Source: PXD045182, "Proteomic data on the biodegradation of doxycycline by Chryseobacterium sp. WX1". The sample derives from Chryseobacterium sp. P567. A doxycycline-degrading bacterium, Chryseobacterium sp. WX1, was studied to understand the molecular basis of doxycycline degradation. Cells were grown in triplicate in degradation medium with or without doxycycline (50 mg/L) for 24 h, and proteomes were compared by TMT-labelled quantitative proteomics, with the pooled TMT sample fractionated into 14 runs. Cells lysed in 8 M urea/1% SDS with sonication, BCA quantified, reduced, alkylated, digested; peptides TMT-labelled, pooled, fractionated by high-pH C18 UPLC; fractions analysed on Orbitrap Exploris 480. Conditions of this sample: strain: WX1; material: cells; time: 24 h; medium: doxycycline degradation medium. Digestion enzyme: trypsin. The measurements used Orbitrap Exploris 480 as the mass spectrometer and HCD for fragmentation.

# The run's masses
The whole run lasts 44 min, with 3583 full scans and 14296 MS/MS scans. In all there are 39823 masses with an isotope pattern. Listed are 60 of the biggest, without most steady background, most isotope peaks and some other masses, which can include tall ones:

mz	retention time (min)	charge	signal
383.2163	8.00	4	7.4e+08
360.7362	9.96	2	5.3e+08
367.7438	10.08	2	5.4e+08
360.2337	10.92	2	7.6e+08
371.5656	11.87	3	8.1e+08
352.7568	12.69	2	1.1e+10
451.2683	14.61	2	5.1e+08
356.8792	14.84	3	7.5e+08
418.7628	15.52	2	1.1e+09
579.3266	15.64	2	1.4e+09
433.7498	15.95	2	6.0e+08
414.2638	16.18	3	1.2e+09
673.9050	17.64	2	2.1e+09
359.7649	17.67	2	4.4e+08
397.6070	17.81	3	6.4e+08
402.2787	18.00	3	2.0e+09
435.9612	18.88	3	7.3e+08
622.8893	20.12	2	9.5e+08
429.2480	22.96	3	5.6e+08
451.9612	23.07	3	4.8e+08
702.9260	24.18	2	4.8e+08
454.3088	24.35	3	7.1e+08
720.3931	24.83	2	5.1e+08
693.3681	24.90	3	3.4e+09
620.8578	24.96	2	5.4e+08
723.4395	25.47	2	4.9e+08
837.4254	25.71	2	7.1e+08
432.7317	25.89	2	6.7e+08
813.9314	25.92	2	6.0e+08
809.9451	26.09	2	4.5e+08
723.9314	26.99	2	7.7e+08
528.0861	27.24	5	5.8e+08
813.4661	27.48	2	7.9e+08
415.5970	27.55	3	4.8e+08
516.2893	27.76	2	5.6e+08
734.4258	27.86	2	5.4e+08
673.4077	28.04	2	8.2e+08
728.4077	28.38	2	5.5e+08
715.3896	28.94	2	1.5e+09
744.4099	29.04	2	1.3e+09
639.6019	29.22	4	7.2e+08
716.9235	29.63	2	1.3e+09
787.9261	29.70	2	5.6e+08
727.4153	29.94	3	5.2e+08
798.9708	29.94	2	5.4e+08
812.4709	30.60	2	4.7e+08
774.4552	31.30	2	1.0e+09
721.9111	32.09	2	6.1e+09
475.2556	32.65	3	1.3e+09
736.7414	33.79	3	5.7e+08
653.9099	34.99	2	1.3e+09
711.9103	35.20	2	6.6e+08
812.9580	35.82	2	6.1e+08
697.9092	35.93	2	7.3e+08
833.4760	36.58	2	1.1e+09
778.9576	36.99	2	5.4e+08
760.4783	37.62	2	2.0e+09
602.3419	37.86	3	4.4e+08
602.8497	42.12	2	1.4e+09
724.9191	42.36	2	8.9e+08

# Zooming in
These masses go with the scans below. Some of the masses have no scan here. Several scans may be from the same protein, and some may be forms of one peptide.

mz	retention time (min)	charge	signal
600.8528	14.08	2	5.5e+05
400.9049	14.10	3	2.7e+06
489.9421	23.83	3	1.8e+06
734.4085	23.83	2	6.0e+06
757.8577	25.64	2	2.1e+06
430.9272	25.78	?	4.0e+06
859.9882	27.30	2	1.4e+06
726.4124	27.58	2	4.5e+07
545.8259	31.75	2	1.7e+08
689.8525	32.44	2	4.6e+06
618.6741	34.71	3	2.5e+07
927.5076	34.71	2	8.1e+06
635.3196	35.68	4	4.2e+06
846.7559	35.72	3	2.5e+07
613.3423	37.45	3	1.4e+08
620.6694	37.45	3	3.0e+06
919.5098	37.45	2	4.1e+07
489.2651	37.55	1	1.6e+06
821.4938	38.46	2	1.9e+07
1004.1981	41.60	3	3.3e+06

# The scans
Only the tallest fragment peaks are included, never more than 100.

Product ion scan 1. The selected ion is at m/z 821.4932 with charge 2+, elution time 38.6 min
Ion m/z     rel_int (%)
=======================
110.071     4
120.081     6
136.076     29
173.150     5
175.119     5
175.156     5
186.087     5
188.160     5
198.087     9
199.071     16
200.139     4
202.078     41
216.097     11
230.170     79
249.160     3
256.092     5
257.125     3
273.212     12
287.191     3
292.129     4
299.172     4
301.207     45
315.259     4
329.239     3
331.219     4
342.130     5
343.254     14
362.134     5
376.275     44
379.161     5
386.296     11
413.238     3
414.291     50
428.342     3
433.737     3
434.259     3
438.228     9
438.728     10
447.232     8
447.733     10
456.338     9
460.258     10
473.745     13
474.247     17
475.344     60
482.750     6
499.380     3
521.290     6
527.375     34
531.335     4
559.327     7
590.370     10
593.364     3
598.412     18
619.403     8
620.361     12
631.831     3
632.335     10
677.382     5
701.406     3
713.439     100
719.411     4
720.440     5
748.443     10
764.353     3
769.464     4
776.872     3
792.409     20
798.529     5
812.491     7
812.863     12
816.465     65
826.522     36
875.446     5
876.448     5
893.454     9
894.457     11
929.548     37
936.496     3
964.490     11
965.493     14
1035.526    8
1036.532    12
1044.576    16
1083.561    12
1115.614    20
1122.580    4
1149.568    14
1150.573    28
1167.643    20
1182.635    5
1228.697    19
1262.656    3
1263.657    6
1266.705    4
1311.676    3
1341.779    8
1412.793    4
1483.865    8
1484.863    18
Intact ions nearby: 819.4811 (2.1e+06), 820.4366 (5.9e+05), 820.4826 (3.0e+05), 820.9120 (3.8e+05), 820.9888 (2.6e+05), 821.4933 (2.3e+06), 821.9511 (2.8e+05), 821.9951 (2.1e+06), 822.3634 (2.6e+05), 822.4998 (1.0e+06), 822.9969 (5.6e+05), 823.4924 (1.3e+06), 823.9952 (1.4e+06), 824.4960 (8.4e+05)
Candidate sequences:
  (tmt)-AILADLPEDVK(tmt) - very high
Ions assigned: 376.275 y1+; 475.344 y2+; 590.370 y3+; 719.411 y4+; 816.465 y5+; 929.548 y6+; 1044.576 y7+; 1115.614 y8+; 1228.697 y9+; 1341.779 y10+; 301.207 b1+; 414.291 b2+; 527.375 b3+; 598.412 b4+; 713.439 b5+; 826.522 b6+; 1167.643 b9+; 1266.705 b10+; 701.406 y4-H2O+; 273.212 a1+; 386.296 a2+; 499.380 a3+; 798.529 a6+; 812.491 precursor-H2O++; 342.130 int. PED; 413.238 int. ILAD; 230.170 tag ion

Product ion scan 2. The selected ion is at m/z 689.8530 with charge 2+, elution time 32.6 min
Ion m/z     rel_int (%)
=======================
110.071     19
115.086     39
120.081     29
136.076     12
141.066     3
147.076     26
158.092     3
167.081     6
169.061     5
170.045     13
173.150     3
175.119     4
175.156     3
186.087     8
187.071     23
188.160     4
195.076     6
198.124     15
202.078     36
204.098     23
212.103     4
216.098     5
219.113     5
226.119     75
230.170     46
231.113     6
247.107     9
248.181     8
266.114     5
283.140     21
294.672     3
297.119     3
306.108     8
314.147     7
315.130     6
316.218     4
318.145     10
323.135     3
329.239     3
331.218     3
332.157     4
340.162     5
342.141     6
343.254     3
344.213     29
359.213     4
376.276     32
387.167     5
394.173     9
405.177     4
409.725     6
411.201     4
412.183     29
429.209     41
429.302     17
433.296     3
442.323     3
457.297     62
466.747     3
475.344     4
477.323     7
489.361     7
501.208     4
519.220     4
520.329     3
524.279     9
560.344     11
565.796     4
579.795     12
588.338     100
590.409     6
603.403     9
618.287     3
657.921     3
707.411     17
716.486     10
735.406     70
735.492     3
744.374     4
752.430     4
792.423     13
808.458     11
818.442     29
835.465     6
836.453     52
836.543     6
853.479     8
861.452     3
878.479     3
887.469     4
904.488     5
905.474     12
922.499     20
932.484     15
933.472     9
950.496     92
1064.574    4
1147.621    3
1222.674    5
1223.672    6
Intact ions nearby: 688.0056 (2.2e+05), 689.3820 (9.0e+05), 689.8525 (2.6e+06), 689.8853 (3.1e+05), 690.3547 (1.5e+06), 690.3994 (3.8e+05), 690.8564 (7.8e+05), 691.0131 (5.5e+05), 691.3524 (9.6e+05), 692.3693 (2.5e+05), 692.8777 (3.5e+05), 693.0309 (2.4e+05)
Candidate sequences:
  (tmt)-NLMFTNPQGQ - very high
Ions assigned: 147.076 y1+; 204.098 y2+; 332.157 y3+; 429.209 y4+; 344.213 b1+; 457.297 b2+; 588.338 b3+; 735.406 b4+; 836.453 b5+; 950.496 b6+; 186.087 y2-H2O+; 187.071 y2-NH3+; 314.147 y3-H2O+; 315.130 y3-NH3+; 411.201 y4-H2O+; 412.183 y4-NH3+; 818.442 b5-H2O+; 932.484 b6-H2O+; 933.472 b6-NH3+; 316.218 a1+; 429.302 a2+; 560.344 a3+; 707.411 a4+; 808.458 a5+; 922.499 a6+; 198.124 int. PQ-CO; 212.103 int. NP; 216.098 int. TN; 226.119 int. PQ; 283.140 int. PQG; 340.162 int. NPQ; 120.081 imm. F; 230.170 tag ion

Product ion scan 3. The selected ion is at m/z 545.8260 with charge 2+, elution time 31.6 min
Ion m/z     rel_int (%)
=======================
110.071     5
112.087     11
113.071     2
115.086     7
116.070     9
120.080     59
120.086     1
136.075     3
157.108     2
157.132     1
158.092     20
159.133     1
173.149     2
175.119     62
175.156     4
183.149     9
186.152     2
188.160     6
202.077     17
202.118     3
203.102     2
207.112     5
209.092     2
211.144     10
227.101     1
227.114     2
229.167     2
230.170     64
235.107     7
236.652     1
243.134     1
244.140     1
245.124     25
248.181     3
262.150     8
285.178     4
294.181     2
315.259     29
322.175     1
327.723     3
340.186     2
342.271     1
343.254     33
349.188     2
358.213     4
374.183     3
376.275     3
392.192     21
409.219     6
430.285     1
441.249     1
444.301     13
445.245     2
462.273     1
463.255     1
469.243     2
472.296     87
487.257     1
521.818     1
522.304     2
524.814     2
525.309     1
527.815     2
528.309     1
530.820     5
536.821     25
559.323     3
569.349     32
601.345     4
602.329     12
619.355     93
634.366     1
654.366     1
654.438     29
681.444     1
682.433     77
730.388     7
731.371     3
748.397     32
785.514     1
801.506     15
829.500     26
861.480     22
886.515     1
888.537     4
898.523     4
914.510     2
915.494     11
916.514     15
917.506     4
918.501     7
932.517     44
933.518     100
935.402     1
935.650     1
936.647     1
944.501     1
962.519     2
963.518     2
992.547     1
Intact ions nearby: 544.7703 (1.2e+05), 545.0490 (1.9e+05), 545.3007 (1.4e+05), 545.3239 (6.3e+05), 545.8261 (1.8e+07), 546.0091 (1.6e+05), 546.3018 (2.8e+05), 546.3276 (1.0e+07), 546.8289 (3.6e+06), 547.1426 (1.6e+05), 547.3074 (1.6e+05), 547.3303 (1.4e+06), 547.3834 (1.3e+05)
Candidate sequences:
  (tmt)-IEPIFSR - very high
Ions assigned: 175.119 y1+; 262.150 y2+; 409.219 y3+; 522.304 y4+; 619.355 y5+; 748.397 y6+; 343.254 b1+; 472.296 b2+; 569.349 b3+; 682.433 b4+; 829.500 b5+; 157.108 y1-H2O+; 158.092 y1-NH3+; 244.140 y2-H2O+; 245.124 y2-NH3+; 392.192 y3-NH3+; 601.345 y5-H2O+; 602.329 y5-NH3+; 730.388 y6-H2O+; 731.371 y6-NH3+; 898.523 b6-H2O+; 315.259 a1+; 444.301 a2+; 654.438 a4+; 801.506 a5+; 536.821 precursor-H2O++; 183.149 int. PI-CO; 207.112 int. FS-CO; 209.092 int. EP-H2O; 211.144 int. PI; 227.101 int. EP; 235.107 int. FS; 322.175 int. EPI-H2O; 340.186 int. EPI; 358.213 int. PIF; 445.245 int. PIFS; 487.257 int. EPIF; 112.087 imm. R-NH3; 120.080 imm. F; 230.170 tag ion

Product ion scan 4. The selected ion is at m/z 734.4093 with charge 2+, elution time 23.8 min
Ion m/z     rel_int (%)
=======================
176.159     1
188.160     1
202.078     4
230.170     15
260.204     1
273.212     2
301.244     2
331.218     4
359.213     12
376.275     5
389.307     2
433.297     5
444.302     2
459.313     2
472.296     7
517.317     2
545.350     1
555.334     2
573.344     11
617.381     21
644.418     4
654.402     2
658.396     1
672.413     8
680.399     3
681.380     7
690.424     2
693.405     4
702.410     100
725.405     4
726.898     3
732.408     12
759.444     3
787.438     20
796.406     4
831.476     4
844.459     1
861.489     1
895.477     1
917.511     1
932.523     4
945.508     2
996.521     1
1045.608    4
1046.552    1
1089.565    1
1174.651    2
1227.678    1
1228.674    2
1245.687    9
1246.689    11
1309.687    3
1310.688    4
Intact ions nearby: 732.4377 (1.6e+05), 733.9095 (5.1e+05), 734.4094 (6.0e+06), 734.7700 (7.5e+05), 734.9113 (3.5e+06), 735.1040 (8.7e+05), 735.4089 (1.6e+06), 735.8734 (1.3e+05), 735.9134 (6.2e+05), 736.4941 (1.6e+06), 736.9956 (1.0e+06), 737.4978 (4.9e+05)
Candidate sequences:
  (tmt)-ELTVN(deam)GTM(ox)K(tmt) - very high
Ions assigned: 376.275 y1+; 681.380 y4+; 796.406 y5+; 895.477 y6+; 996.521 y7+; 359.213 b1+; 472.296 b2+; 573.344 b3+; 672.413 b4+; 787.438 b5+; 844.459 b6+; 945.508 b7+; 459.313 y2-CH4SO+; 617.381 y4-CH4SO+; 732.408 y5-CH4SO+; 831.476 y6-CH4SO+; 932.523 y7-CH4SO+; 1045.608 y8-CH4SO+; 555.334 b3-H2O+; 654.402 b4-H2O+; 331.218 a1+; 444.302 a2+; 545.350 a3+; 644.418 a4+; 759.444 a5+; 917.511 a7+; 702.410 precursor-CH4SO++; 725.405 precursor-H2O++; 230.170 tag ion

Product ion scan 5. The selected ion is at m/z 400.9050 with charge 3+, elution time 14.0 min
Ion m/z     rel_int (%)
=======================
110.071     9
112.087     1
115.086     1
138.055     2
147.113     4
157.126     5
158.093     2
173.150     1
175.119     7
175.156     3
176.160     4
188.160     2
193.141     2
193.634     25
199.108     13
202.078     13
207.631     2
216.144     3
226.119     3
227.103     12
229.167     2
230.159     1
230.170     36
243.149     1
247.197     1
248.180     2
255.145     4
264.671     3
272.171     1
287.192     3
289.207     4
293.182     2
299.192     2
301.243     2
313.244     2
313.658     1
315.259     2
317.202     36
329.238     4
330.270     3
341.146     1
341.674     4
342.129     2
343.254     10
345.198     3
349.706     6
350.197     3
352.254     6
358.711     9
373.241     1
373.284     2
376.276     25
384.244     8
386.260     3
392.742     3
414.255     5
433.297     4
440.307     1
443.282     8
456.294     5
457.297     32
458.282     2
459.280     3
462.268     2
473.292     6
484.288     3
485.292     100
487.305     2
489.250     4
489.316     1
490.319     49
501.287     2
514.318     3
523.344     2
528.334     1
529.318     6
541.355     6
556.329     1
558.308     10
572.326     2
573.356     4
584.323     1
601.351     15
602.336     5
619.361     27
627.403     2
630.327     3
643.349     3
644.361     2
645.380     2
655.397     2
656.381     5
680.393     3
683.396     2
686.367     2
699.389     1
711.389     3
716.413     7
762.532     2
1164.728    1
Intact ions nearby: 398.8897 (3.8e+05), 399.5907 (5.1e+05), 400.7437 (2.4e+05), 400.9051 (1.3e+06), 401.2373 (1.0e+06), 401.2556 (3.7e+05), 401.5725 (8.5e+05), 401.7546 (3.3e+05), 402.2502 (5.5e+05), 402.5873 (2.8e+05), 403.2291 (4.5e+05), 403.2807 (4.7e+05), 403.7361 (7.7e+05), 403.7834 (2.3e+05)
Candidate sequences:
  (tmt)-SPAPENK(tmt) - very high
Ions assigned: 376.276 y1+; 490.319 y2+; 619.361 y3+; 716.413 y4+; 358.711 y4++; 317.202 b1+; 414.255 b2+; 485.292 b3+; 711.389 b5+; 473.292 y2-NH3+; 601.351 y3-H2O+; 602.336 y3-NH3+; 699.389 y4-NH3+; 349.706 y4-H2O++; 350.197 y4-NH3++; 289.207 a1+; 386.260 a2+; 457.297 a3+; 683.396 a5+; 199.108 int. PE-CO; 227.103 int. PE; 341.146 int. PEN; 230.170 tag ion

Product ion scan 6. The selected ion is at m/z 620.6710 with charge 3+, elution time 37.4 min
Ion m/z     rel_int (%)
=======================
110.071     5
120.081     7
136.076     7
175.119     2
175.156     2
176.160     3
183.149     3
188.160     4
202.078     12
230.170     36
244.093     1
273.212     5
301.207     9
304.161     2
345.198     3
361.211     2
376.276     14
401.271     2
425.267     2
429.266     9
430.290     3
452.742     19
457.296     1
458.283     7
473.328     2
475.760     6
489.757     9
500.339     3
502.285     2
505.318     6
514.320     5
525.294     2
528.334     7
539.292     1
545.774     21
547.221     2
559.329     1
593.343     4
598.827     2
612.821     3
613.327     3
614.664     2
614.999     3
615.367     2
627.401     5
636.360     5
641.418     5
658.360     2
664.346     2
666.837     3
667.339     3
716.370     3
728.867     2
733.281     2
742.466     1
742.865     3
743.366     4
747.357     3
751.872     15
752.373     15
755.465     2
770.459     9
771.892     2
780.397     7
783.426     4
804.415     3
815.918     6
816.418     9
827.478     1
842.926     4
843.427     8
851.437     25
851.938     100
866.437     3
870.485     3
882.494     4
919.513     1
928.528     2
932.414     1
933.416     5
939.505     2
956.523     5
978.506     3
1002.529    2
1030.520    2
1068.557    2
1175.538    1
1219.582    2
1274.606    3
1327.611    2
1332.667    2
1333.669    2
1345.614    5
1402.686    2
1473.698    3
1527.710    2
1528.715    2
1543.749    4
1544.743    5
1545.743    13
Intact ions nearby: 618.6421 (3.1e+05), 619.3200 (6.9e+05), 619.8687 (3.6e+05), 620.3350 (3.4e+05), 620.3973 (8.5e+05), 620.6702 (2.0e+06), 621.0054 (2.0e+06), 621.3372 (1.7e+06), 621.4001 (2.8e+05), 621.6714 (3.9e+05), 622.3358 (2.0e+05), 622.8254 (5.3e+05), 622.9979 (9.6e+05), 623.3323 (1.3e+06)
Candidate sequences:
  (tmt)-AQVLEGEVFMEK(tmt) with a sodium ion in place of a proton (+21.982 Da) (unlocalised) - high
Ions assigned: 376.276 y1+; 505.318 y2+; 636.360 y3+; 783.426 y4+; 882.494 y5+; 545.774 y7++; 1219.582 y8+; 1332.667 y9+; 666.837 y9++; 716.370 y10++; 780.397 y11++; 301.207 b1+; 429.266 b2+; 528.334 b3+; 641.418 b4+; 770.459 b5+; 827.478 b6+; 978.506 b7+; 771.892 y11-NH3++; 273.212 a1+; 401.271 a2+; 500.339 a3+; 742.466 a5+; 614.664 precursor-H2O+++; 614.999 precursor-NH3+++; 120.081 imm. F; 230.170 tag ion; 667.339 y9++ M+1; 1333.669 y9+ M+1

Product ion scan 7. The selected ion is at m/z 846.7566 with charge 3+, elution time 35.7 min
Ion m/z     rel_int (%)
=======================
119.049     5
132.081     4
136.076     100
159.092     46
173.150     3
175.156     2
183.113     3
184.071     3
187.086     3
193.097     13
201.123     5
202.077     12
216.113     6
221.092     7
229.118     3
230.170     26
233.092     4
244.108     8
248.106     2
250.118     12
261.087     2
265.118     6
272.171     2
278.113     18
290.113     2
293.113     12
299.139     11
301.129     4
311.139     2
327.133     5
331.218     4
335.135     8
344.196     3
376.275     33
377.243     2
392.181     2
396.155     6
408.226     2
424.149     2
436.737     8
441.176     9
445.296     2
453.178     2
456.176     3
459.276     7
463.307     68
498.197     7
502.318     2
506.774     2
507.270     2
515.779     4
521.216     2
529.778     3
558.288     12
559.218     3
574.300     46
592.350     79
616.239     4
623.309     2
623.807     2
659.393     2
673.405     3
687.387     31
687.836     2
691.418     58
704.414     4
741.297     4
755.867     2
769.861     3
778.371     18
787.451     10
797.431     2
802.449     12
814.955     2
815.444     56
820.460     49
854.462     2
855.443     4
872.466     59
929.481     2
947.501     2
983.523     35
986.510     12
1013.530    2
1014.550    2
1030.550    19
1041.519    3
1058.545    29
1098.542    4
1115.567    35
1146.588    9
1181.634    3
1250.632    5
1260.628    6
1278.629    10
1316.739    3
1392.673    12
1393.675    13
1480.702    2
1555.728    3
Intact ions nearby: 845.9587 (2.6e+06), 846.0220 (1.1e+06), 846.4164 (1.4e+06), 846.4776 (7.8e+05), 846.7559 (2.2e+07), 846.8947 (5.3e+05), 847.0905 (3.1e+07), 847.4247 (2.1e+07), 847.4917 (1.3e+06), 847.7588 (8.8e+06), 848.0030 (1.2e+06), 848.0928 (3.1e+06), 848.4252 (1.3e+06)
Candidate sequences:
  (tmt)-TQDLQGWGYNYYEVESK(tmt) - very high
Ions assigned: 376.275 y1+; 463.307 y2+; 592.350 y3+; 691.418 y4+; 820.460 y5+; 983.523 y6+; 1146.588 y7+; 1260.628 y8+; 1480.702 y10+; 331.218 b1+; 459.276 b2+; 574.300 b3+; 687.387 b4+; 815.444 b5+; 872.466 b6+; 1058.545 b7+; 1115.567 b8+; 1278.629 b9+; 1392.673 b10+; 1555.728 b11+; 445.296 y2-H2O+; 673.405 y4-H2O+; 802.449 y5-H2O+; 797.431 b5-H2O+; 854.462 b6-H2O+; 855.443 b6-NH3+; 1041.519 b7-NH3+; 1098.542 b8-NH3+; 659.393 a4+; 787.451 a5+; 1030.550 a7+; 1250.632 a9+; 193.097 int. GY-CO; 201.123 int. DL-CO; 216.113 int. GW-CO; 221.092 int. GY; 229.118 int. DL; 244.108 int. GW; 250.118 int. YN-CO; 265.118 int. YE-CO; 278.113 int. YN; 293.113 int. YE; 299.139 int. YY-CO; 301.129 int. GWG; 327.133 int. YY; 335.135 int. GYN; 392.181 int. YEV; 441.176 int. YNY; 456.176 int. YYE; 498.197 int. GYNY; 521.216 int. WGYN; 136.076 imm. Y; 159.092 imm. W; 230.170 tag ion; 1393.675 b10+ M+1

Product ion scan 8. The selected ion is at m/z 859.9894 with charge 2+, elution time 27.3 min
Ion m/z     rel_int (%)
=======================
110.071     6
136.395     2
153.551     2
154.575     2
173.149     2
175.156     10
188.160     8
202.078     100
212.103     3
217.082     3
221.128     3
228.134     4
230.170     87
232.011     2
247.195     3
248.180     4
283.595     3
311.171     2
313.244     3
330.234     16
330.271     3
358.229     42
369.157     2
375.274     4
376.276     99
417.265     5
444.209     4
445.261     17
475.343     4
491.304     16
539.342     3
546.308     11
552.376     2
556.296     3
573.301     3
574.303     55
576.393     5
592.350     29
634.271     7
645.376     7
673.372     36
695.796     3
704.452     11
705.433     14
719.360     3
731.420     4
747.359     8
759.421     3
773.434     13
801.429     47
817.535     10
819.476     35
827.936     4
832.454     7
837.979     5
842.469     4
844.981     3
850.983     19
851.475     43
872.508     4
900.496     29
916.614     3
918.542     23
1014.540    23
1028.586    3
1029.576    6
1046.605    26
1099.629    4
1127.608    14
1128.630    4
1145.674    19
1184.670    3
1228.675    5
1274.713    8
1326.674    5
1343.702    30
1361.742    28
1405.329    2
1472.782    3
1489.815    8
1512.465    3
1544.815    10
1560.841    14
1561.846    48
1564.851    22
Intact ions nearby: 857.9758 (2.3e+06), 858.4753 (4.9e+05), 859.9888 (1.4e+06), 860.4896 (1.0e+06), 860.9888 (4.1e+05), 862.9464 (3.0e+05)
Candidate sequences:
  (tmt)-QSEVQVNLTDK(tmt) - very high
Ions assigned: 376.276 y1+; 491.304 y2+; 592.350 y3+; 705.433 y4+; 819.476 y5+; 918.542 y6+; 1046.605 y7+; 1145.674 y8+; 1274.713 y9+; 1361.742 y10+; 358.229 b1+; 445.261 b2+; 574.303 b3+; 673.372 b4+; 801.429 b5+; 900.496 b6+; 1014.540 b7+; 1228.675 b9+; 1343.702 b10+; 1028.586 y7-H2O+; 1029.576 y7-NH3+; 556.296 b3-H2O+; 1326.674 b10-NH3+; 330.234 a1+; 417.265 a2+; 546.308 a3+; 645.376 a4+; 773.434 a5+; 872.508 a6+; 850.983 precursor-H2O++; 851.475 precursor-NH3++; 217.082 int. SE; 228.134 int. VQ; 444.209 int. SEVQ; 230.170 tag ion

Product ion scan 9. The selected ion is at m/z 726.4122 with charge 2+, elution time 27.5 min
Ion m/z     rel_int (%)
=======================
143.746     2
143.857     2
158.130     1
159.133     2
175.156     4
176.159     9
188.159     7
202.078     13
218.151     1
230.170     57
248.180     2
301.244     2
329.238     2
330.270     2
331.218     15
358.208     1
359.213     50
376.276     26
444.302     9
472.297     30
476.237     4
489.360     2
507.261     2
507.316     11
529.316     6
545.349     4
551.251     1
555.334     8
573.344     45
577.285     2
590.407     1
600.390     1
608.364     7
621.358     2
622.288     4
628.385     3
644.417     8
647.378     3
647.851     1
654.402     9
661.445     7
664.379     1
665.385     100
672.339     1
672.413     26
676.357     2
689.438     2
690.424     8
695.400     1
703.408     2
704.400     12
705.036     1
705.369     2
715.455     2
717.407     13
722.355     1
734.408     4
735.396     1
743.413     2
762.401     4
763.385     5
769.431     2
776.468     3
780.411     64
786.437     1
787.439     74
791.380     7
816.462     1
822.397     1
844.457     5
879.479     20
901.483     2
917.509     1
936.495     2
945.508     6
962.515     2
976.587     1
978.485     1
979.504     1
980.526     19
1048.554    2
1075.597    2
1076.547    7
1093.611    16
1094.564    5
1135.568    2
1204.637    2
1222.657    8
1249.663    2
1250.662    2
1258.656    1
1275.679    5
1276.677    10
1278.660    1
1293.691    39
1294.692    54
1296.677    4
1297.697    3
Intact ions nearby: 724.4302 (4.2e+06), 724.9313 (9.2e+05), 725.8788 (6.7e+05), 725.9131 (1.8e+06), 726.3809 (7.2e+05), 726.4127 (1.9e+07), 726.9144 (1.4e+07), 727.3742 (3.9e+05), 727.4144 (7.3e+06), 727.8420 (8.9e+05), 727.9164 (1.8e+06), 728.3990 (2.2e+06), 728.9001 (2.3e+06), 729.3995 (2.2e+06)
Relative to scan 4, the neutral mass is about 15.99 Da lighter. The peaks in common include scan 4's b1+, b2+, b3+, b4+, b5+, b6+, b7+ and y1+. Moved by the same mass: scan 4's y4+ to 665.385, y5+ to 780.411, y6+ to 879.479, y7+ to 980.526.
Candidate sequences:
  (tmt)-ELTVN(deam)GTMK(tmt) - very high
Ions assigned: 376.276 y1+; 507.316 y2+; 608.364 y3+; 665.385 y4+; 780.411 y5+; 879.479 y6+; 980.526 y7+; 1093.611 y8+; 359.213 b1+; 472.297 b2+; 573.344 b3+; 672.413 b4+; 787.439 b5+; 844.457 b6+; 945.508 b7+; 1076.547 b8+; 647.378 y4-H2O+; 762.401 y5-H2O+; 763.385 y5-NH3+; 962.515 y7-H2O+; 1075.597 y8-H2O+; 555.334 b3-H2O+; 654.402 b4-H2O+; 769.431 b5-H2O+; 331.218 a1+; 444.302 a2+; 545.349 a3+; 644.417 a4+; 816.462 a6+; 917.509 a7+; 1048.554 a8+; 717.407 precursor-H2O++; 230.170 tag ion

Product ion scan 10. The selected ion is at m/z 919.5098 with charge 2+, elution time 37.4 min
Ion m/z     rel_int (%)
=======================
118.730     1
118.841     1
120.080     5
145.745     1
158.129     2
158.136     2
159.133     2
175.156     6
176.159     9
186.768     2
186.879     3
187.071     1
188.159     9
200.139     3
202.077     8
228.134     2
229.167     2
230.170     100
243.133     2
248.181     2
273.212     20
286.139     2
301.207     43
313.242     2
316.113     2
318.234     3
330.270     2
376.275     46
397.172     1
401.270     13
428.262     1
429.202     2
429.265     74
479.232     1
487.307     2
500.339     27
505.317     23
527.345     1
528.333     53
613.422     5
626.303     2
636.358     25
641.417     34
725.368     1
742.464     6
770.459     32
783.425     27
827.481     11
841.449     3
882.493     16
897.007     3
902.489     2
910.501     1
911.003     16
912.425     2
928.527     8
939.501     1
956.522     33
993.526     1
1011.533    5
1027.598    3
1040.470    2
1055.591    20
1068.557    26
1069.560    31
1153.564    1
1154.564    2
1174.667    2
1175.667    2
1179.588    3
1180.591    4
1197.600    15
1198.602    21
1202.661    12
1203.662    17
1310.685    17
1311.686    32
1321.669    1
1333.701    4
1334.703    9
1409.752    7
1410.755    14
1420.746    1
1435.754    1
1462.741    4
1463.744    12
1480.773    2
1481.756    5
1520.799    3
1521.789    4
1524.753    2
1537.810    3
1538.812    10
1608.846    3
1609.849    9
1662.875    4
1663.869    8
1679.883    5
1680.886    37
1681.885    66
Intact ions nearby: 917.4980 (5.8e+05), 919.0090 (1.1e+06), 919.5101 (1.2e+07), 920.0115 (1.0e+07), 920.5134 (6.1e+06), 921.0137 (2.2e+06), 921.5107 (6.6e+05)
Relative to scan 6, this peptide measures about 21.99 Da lighter. Recurring here: scan 6's b4+, b5+, b6+, y1+, y2+, y3+, y4+ and y5+. Moved by the same mass: that scan's b7+ to 956.522, y8+ to 1197.600, y9+ to 1310.685.
Candidate sequences:
  (tmt)-AQVLEGEVFMEK(tmt) - very high
Ions assigned: 376.275 y1+; 505.317 y2+; 636.358 y3+; 783.425 y4+; 882.493 y5+; 1011.533 y6+; 1068.557 y7+; 1197.600 y8+; 1310.685 y9+; 1409.752 y10+; 1537.810 y11+; 301.207 b1+; 429.265 b2+; 528.333 b3+; 641.417 b4+; 770.459 b5+; 827.481 b6+; 956.522 b7+; 1055.591 b8+; 1202.661 b9+; 1333.701 b10+; 1462.741 b11+; 487.307 y2-H2O+; 993.526 y6-H2O+; 1179.588 y8-H2O+; 939.501 b7-NH3+; 273.212 a1+; 401.270 a2+; 500.339 a3+; 613.422 a4+; 742.464 a5+; 928.527 a7+; 1027.598 a8+; 1174.667 a9+; 910.501 precursor-H2O++; 911.003 precursor-NH3++; 187.071 int. EG; 200.139 int. QV-CO; 228.134 int. QV; 243.133 int. LE; 286.139 int. GEV; 316.113 int. EGE; 120.080 imm. F; 230.170 tag ion; 1069.560 y7+ M+1; 1175.667 a9+ M+1; 1198.602 y8+ M+1; 1203.662 b9+ M+1

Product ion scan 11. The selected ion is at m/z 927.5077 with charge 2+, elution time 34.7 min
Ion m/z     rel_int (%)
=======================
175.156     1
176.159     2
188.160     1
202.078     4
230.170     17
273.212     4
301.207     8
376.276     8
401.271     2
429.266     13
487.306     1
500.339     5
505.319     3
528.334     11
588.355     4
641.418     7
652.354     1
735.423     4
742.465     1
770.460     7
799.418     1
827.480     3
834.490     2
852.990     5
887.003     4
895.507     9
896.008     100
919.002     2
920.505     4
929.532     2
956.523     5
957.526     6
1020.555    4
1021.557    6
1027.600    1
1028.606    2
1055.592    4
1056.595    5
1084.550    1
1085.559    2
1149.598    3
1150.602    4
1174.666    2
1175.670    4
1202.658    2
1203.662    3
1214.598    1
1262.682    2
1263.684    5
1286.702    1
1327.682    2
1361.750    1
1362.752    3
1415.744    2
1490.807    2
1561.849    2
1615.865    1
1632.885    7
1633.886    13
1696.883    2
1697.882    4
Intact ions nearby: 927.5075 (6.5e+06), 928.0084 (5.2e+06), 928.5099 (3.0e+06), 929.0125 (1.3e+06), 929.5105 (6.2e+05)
Compared with scan 10, the neutral mass is about 16.00 Da heavier. Shared peaks include scan 10's b4+, b5+, b6+, b7+, b8+, b9+, y1+ and y2+. Moved by the same mass: that scan's y3+ to 652.354, y4+ to 799.418, y7+ to 1084.550.
Candidate sequences:
  (tmt)-AQVLEGEVFM(ox)EK(tmt) - very high
Ions assigned: 376.276 y1+; 505.319 y2+; 652.354 y3+; 799.418 y4+; 1084.550 y7+; 301.207 b1+; 429.266 b2+; 528.334 b3+; 641.418 b4+; 770.460 b5+; 827.480 b6+; 956.523 b7+; 1055.592 b8+; 1202.658 b9+; 487.306 y2-H2O+; 588.355 y3-CH4SO+; 735.423 y4-CH4SO+; 834.490 y5-CH4SO+; 1020.555 y7-CH4SO+; 1149.598 y8-CH4SO+; 1262.682 y9-CH4SO+; 1361.750 y10-CH4SO+; 273.212 a1+; 401.271 a2+; 500.339 a3+; 742.465 a5+; 1027.600 a8+; 1174.666 a9+; 895.507 precursor-CH4SO++; 919.002 precursor-NH3++; 230.170 tag ion; 957.526 b7+ M+1; 1056.595 b8+ M+1

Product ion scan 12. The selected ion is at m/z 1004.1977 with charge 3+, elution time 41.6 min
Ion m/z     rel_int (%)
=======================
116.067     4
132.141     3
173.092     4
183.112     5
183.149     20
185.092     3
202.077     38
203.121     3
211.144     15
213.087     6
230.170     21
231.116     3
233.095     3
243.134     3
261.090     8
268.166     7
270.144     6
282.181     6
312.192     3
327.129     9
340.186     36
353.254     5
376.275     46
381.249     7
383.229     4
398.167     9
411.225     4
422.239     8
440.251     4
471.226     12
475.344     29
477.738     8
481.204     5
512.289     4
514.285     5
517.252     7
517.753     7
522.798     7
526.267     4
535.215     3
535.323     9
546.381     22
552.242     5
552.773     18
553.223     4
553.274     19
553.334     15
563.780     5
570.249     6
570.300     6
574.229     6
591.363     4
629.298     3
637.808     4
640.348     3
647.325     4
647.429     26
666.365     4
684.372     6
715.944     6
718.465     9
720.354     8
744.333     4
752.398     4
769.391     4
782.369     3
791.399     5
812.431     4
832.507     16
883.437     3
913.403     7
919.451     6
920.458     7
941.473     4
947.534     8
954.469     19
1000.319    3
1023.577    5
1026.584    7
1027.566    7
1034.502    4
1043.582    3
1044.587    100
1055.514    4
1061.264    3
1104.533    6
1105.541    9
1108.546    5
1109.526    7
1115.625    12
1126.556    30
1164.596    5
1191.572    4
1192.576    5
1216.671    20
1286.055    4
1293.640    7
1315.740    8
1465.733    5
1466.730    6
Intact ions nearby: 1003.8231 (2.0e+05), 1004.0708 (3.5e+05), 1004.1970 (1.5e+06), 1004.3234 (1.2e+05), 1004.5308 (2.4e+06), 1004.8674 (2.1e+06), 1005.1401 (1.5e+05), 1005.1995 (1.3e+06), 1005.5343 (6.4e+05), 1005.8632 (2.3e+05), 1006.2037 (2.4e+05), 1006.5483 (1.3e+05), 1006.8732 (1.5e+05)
Candidate sequences:
  TAPIGIMGAENAPIEMVVTAPDNATAVK(tmt) - very high
Ions assigned: 376.275 y1+; 475.344 y2+; 546.381 y3+; 647.429 y4+; 718.465 y5+; 832.507 y6+; 947.534 y7+; 1044.587 y8+; 522.798 y8++; 1115.625 y9+; 1216.671 y10+; 1315.740 y11+; 173.092 b2+; 270.144 b3+; 383.229 b4+; 440.251 b5+; 553.334 b6+; 684.372 b7+; 812.431 b9+; 941.473 b10+; 1055.514 b11+; 1126.556 b12+; 1465.733 b15+; 1026.584 y8-H2O+; 1027.566 y8-NH3+; 514.285 y8-NH3++; 422.239 b5-H2O+; 535.323 b6-H2O+; 666.365 b7-H2O+; 1108.546 b12-H2O+; 1109.526 b12-NH3+; 183.149 int. PI-CO; 185.092 int. PD-CO; 203.121 int. MV-CO; 211.144 int. PI; 213.087 int. PD; 231.116 int. MV; 233.095 int. EM-CO; 243.134 int. IE; 261.090 int. EM; 268.166 int. PIG; 282.181 int. API; 327.129 int. PDN; 340.186 int. PIE; 381.249 int. PIGI; 398.167 int. APDN; 411.225 int. APIE; 471.226 int. PIEM; 512.289 int. PIGIM; 570.249 int. PDNATA; 230.170 tag ion; 1466.730 b15+ M+1

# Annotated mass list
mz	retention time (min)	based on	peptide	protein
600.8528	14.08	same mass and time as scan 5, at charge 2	(tmt)-SPAPENK(tmt)	Uncharacterized protein (A0A1Z3W520)
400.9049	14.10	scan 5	(tmt)-SPAPENK(tmt)	Uncharacterized protein (A0A1Z3W520)
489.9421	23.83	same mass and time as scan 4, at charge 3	(tmt)-ELTVN(deam)GTM(ox)K(tmt)	Uncharacterized protein (A0A1Z3W520)
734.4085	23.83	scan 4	(tmt)-ELTVN(deam)GTM(ox)K(tmt)	Uncharacterized protein (A0A1Z3W520)
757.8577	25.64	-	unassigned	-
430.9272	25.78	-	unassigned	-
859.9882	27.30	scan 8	(tmt)-QSEVQVNLTDK(tmt)	Efflux RND transporter permease subunit (A0A411DQD1)
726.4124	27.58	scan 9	(tmt)-ELTVN(deam)GTMK(tmt)	Uncharacterized protein (A0A1Z3W520)
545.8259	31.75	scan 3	(tmt)-IEPIFSR	Efflux RND transporter permease subunit (A0A411DQD1)
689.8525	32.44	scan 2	(tmt)-NLMFTNPQGQ	Efflux RND transporter permease subunit (A0A411DQD1)
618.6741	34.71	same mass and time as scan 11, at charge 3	(tmt)-AQVLEGEVFM(ox)EK(tmt)	2Fe-2S iron-sulfur cluster binding domain-containing protein (A0A411DSN3)
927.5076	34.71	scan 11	(tmt)-AQVLEGEVFM(ox)EK(tmt)	2Fe-2S iron-sulfur cluster binding domain-containing protein (A0A411DSN3)
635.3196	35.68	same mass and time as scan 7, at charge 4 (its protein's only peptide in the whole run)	(tmt)-TQDLQGWGYNYYEVESK(tmt)	Ecotin (A0A411DIG8) (rests on one peptide)
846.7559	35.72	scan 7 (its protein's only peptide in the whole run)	(tmt)-TQDLQGWGYNYYEVESK(tmt)	Ecotin (A0A411DIG8) (rests on one peptide)
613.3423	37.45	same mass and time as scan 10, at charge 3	(tmt)-AQVLEGEVFMEK(tmt)	2Fe-2S iron-sulfur cluster binding domain-containing protein (A0A411DSN3)
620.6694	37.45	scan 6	(tmt)-AQVLEGEVFMEK(tmt) plus a sodium ion in place of a proton (+21.982 Da), site not determined	2Fe-2S iron-sulfur cluster binding domain-containing protein (A0A411DSN3)
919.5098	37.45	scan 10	(tmt)-AQVLEGEVFMEK(tmt)	2Fe-2S iron-sulfur cluster binding domain-containing protein (A0A411DSN3)
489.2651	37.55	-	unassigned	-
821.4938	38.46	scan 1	(tmt)-AILADLPEDVK(tmt)	Efflux RND transporter permease subunit (A0A411DQD1)
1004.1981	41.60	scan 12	TAPIGIMGAENAPIEMVVTAPDNATAVK(tmt)	Efflux RND transporter permease subunit (A0A411DQD1)

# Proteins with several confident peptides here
- Scans 1, 2, 3, 8 and 12: 5 peptides of Efflux RND transporter permease subunit (EU348_15835, A0A411DQD1, Chryseobacterium indologenes). These scans cover residues 114-124, 161-167, 624-634, 663-690 and 780-789 of its 1062 residues.
- Scans 4, 5 and 9: 2 peptides of Uncharacterized protein (EG352_12305, A0A1Z3W520, Chryseobacterium indologenes). These scans cover residues 30-38 and 63-69 of its 205 residues.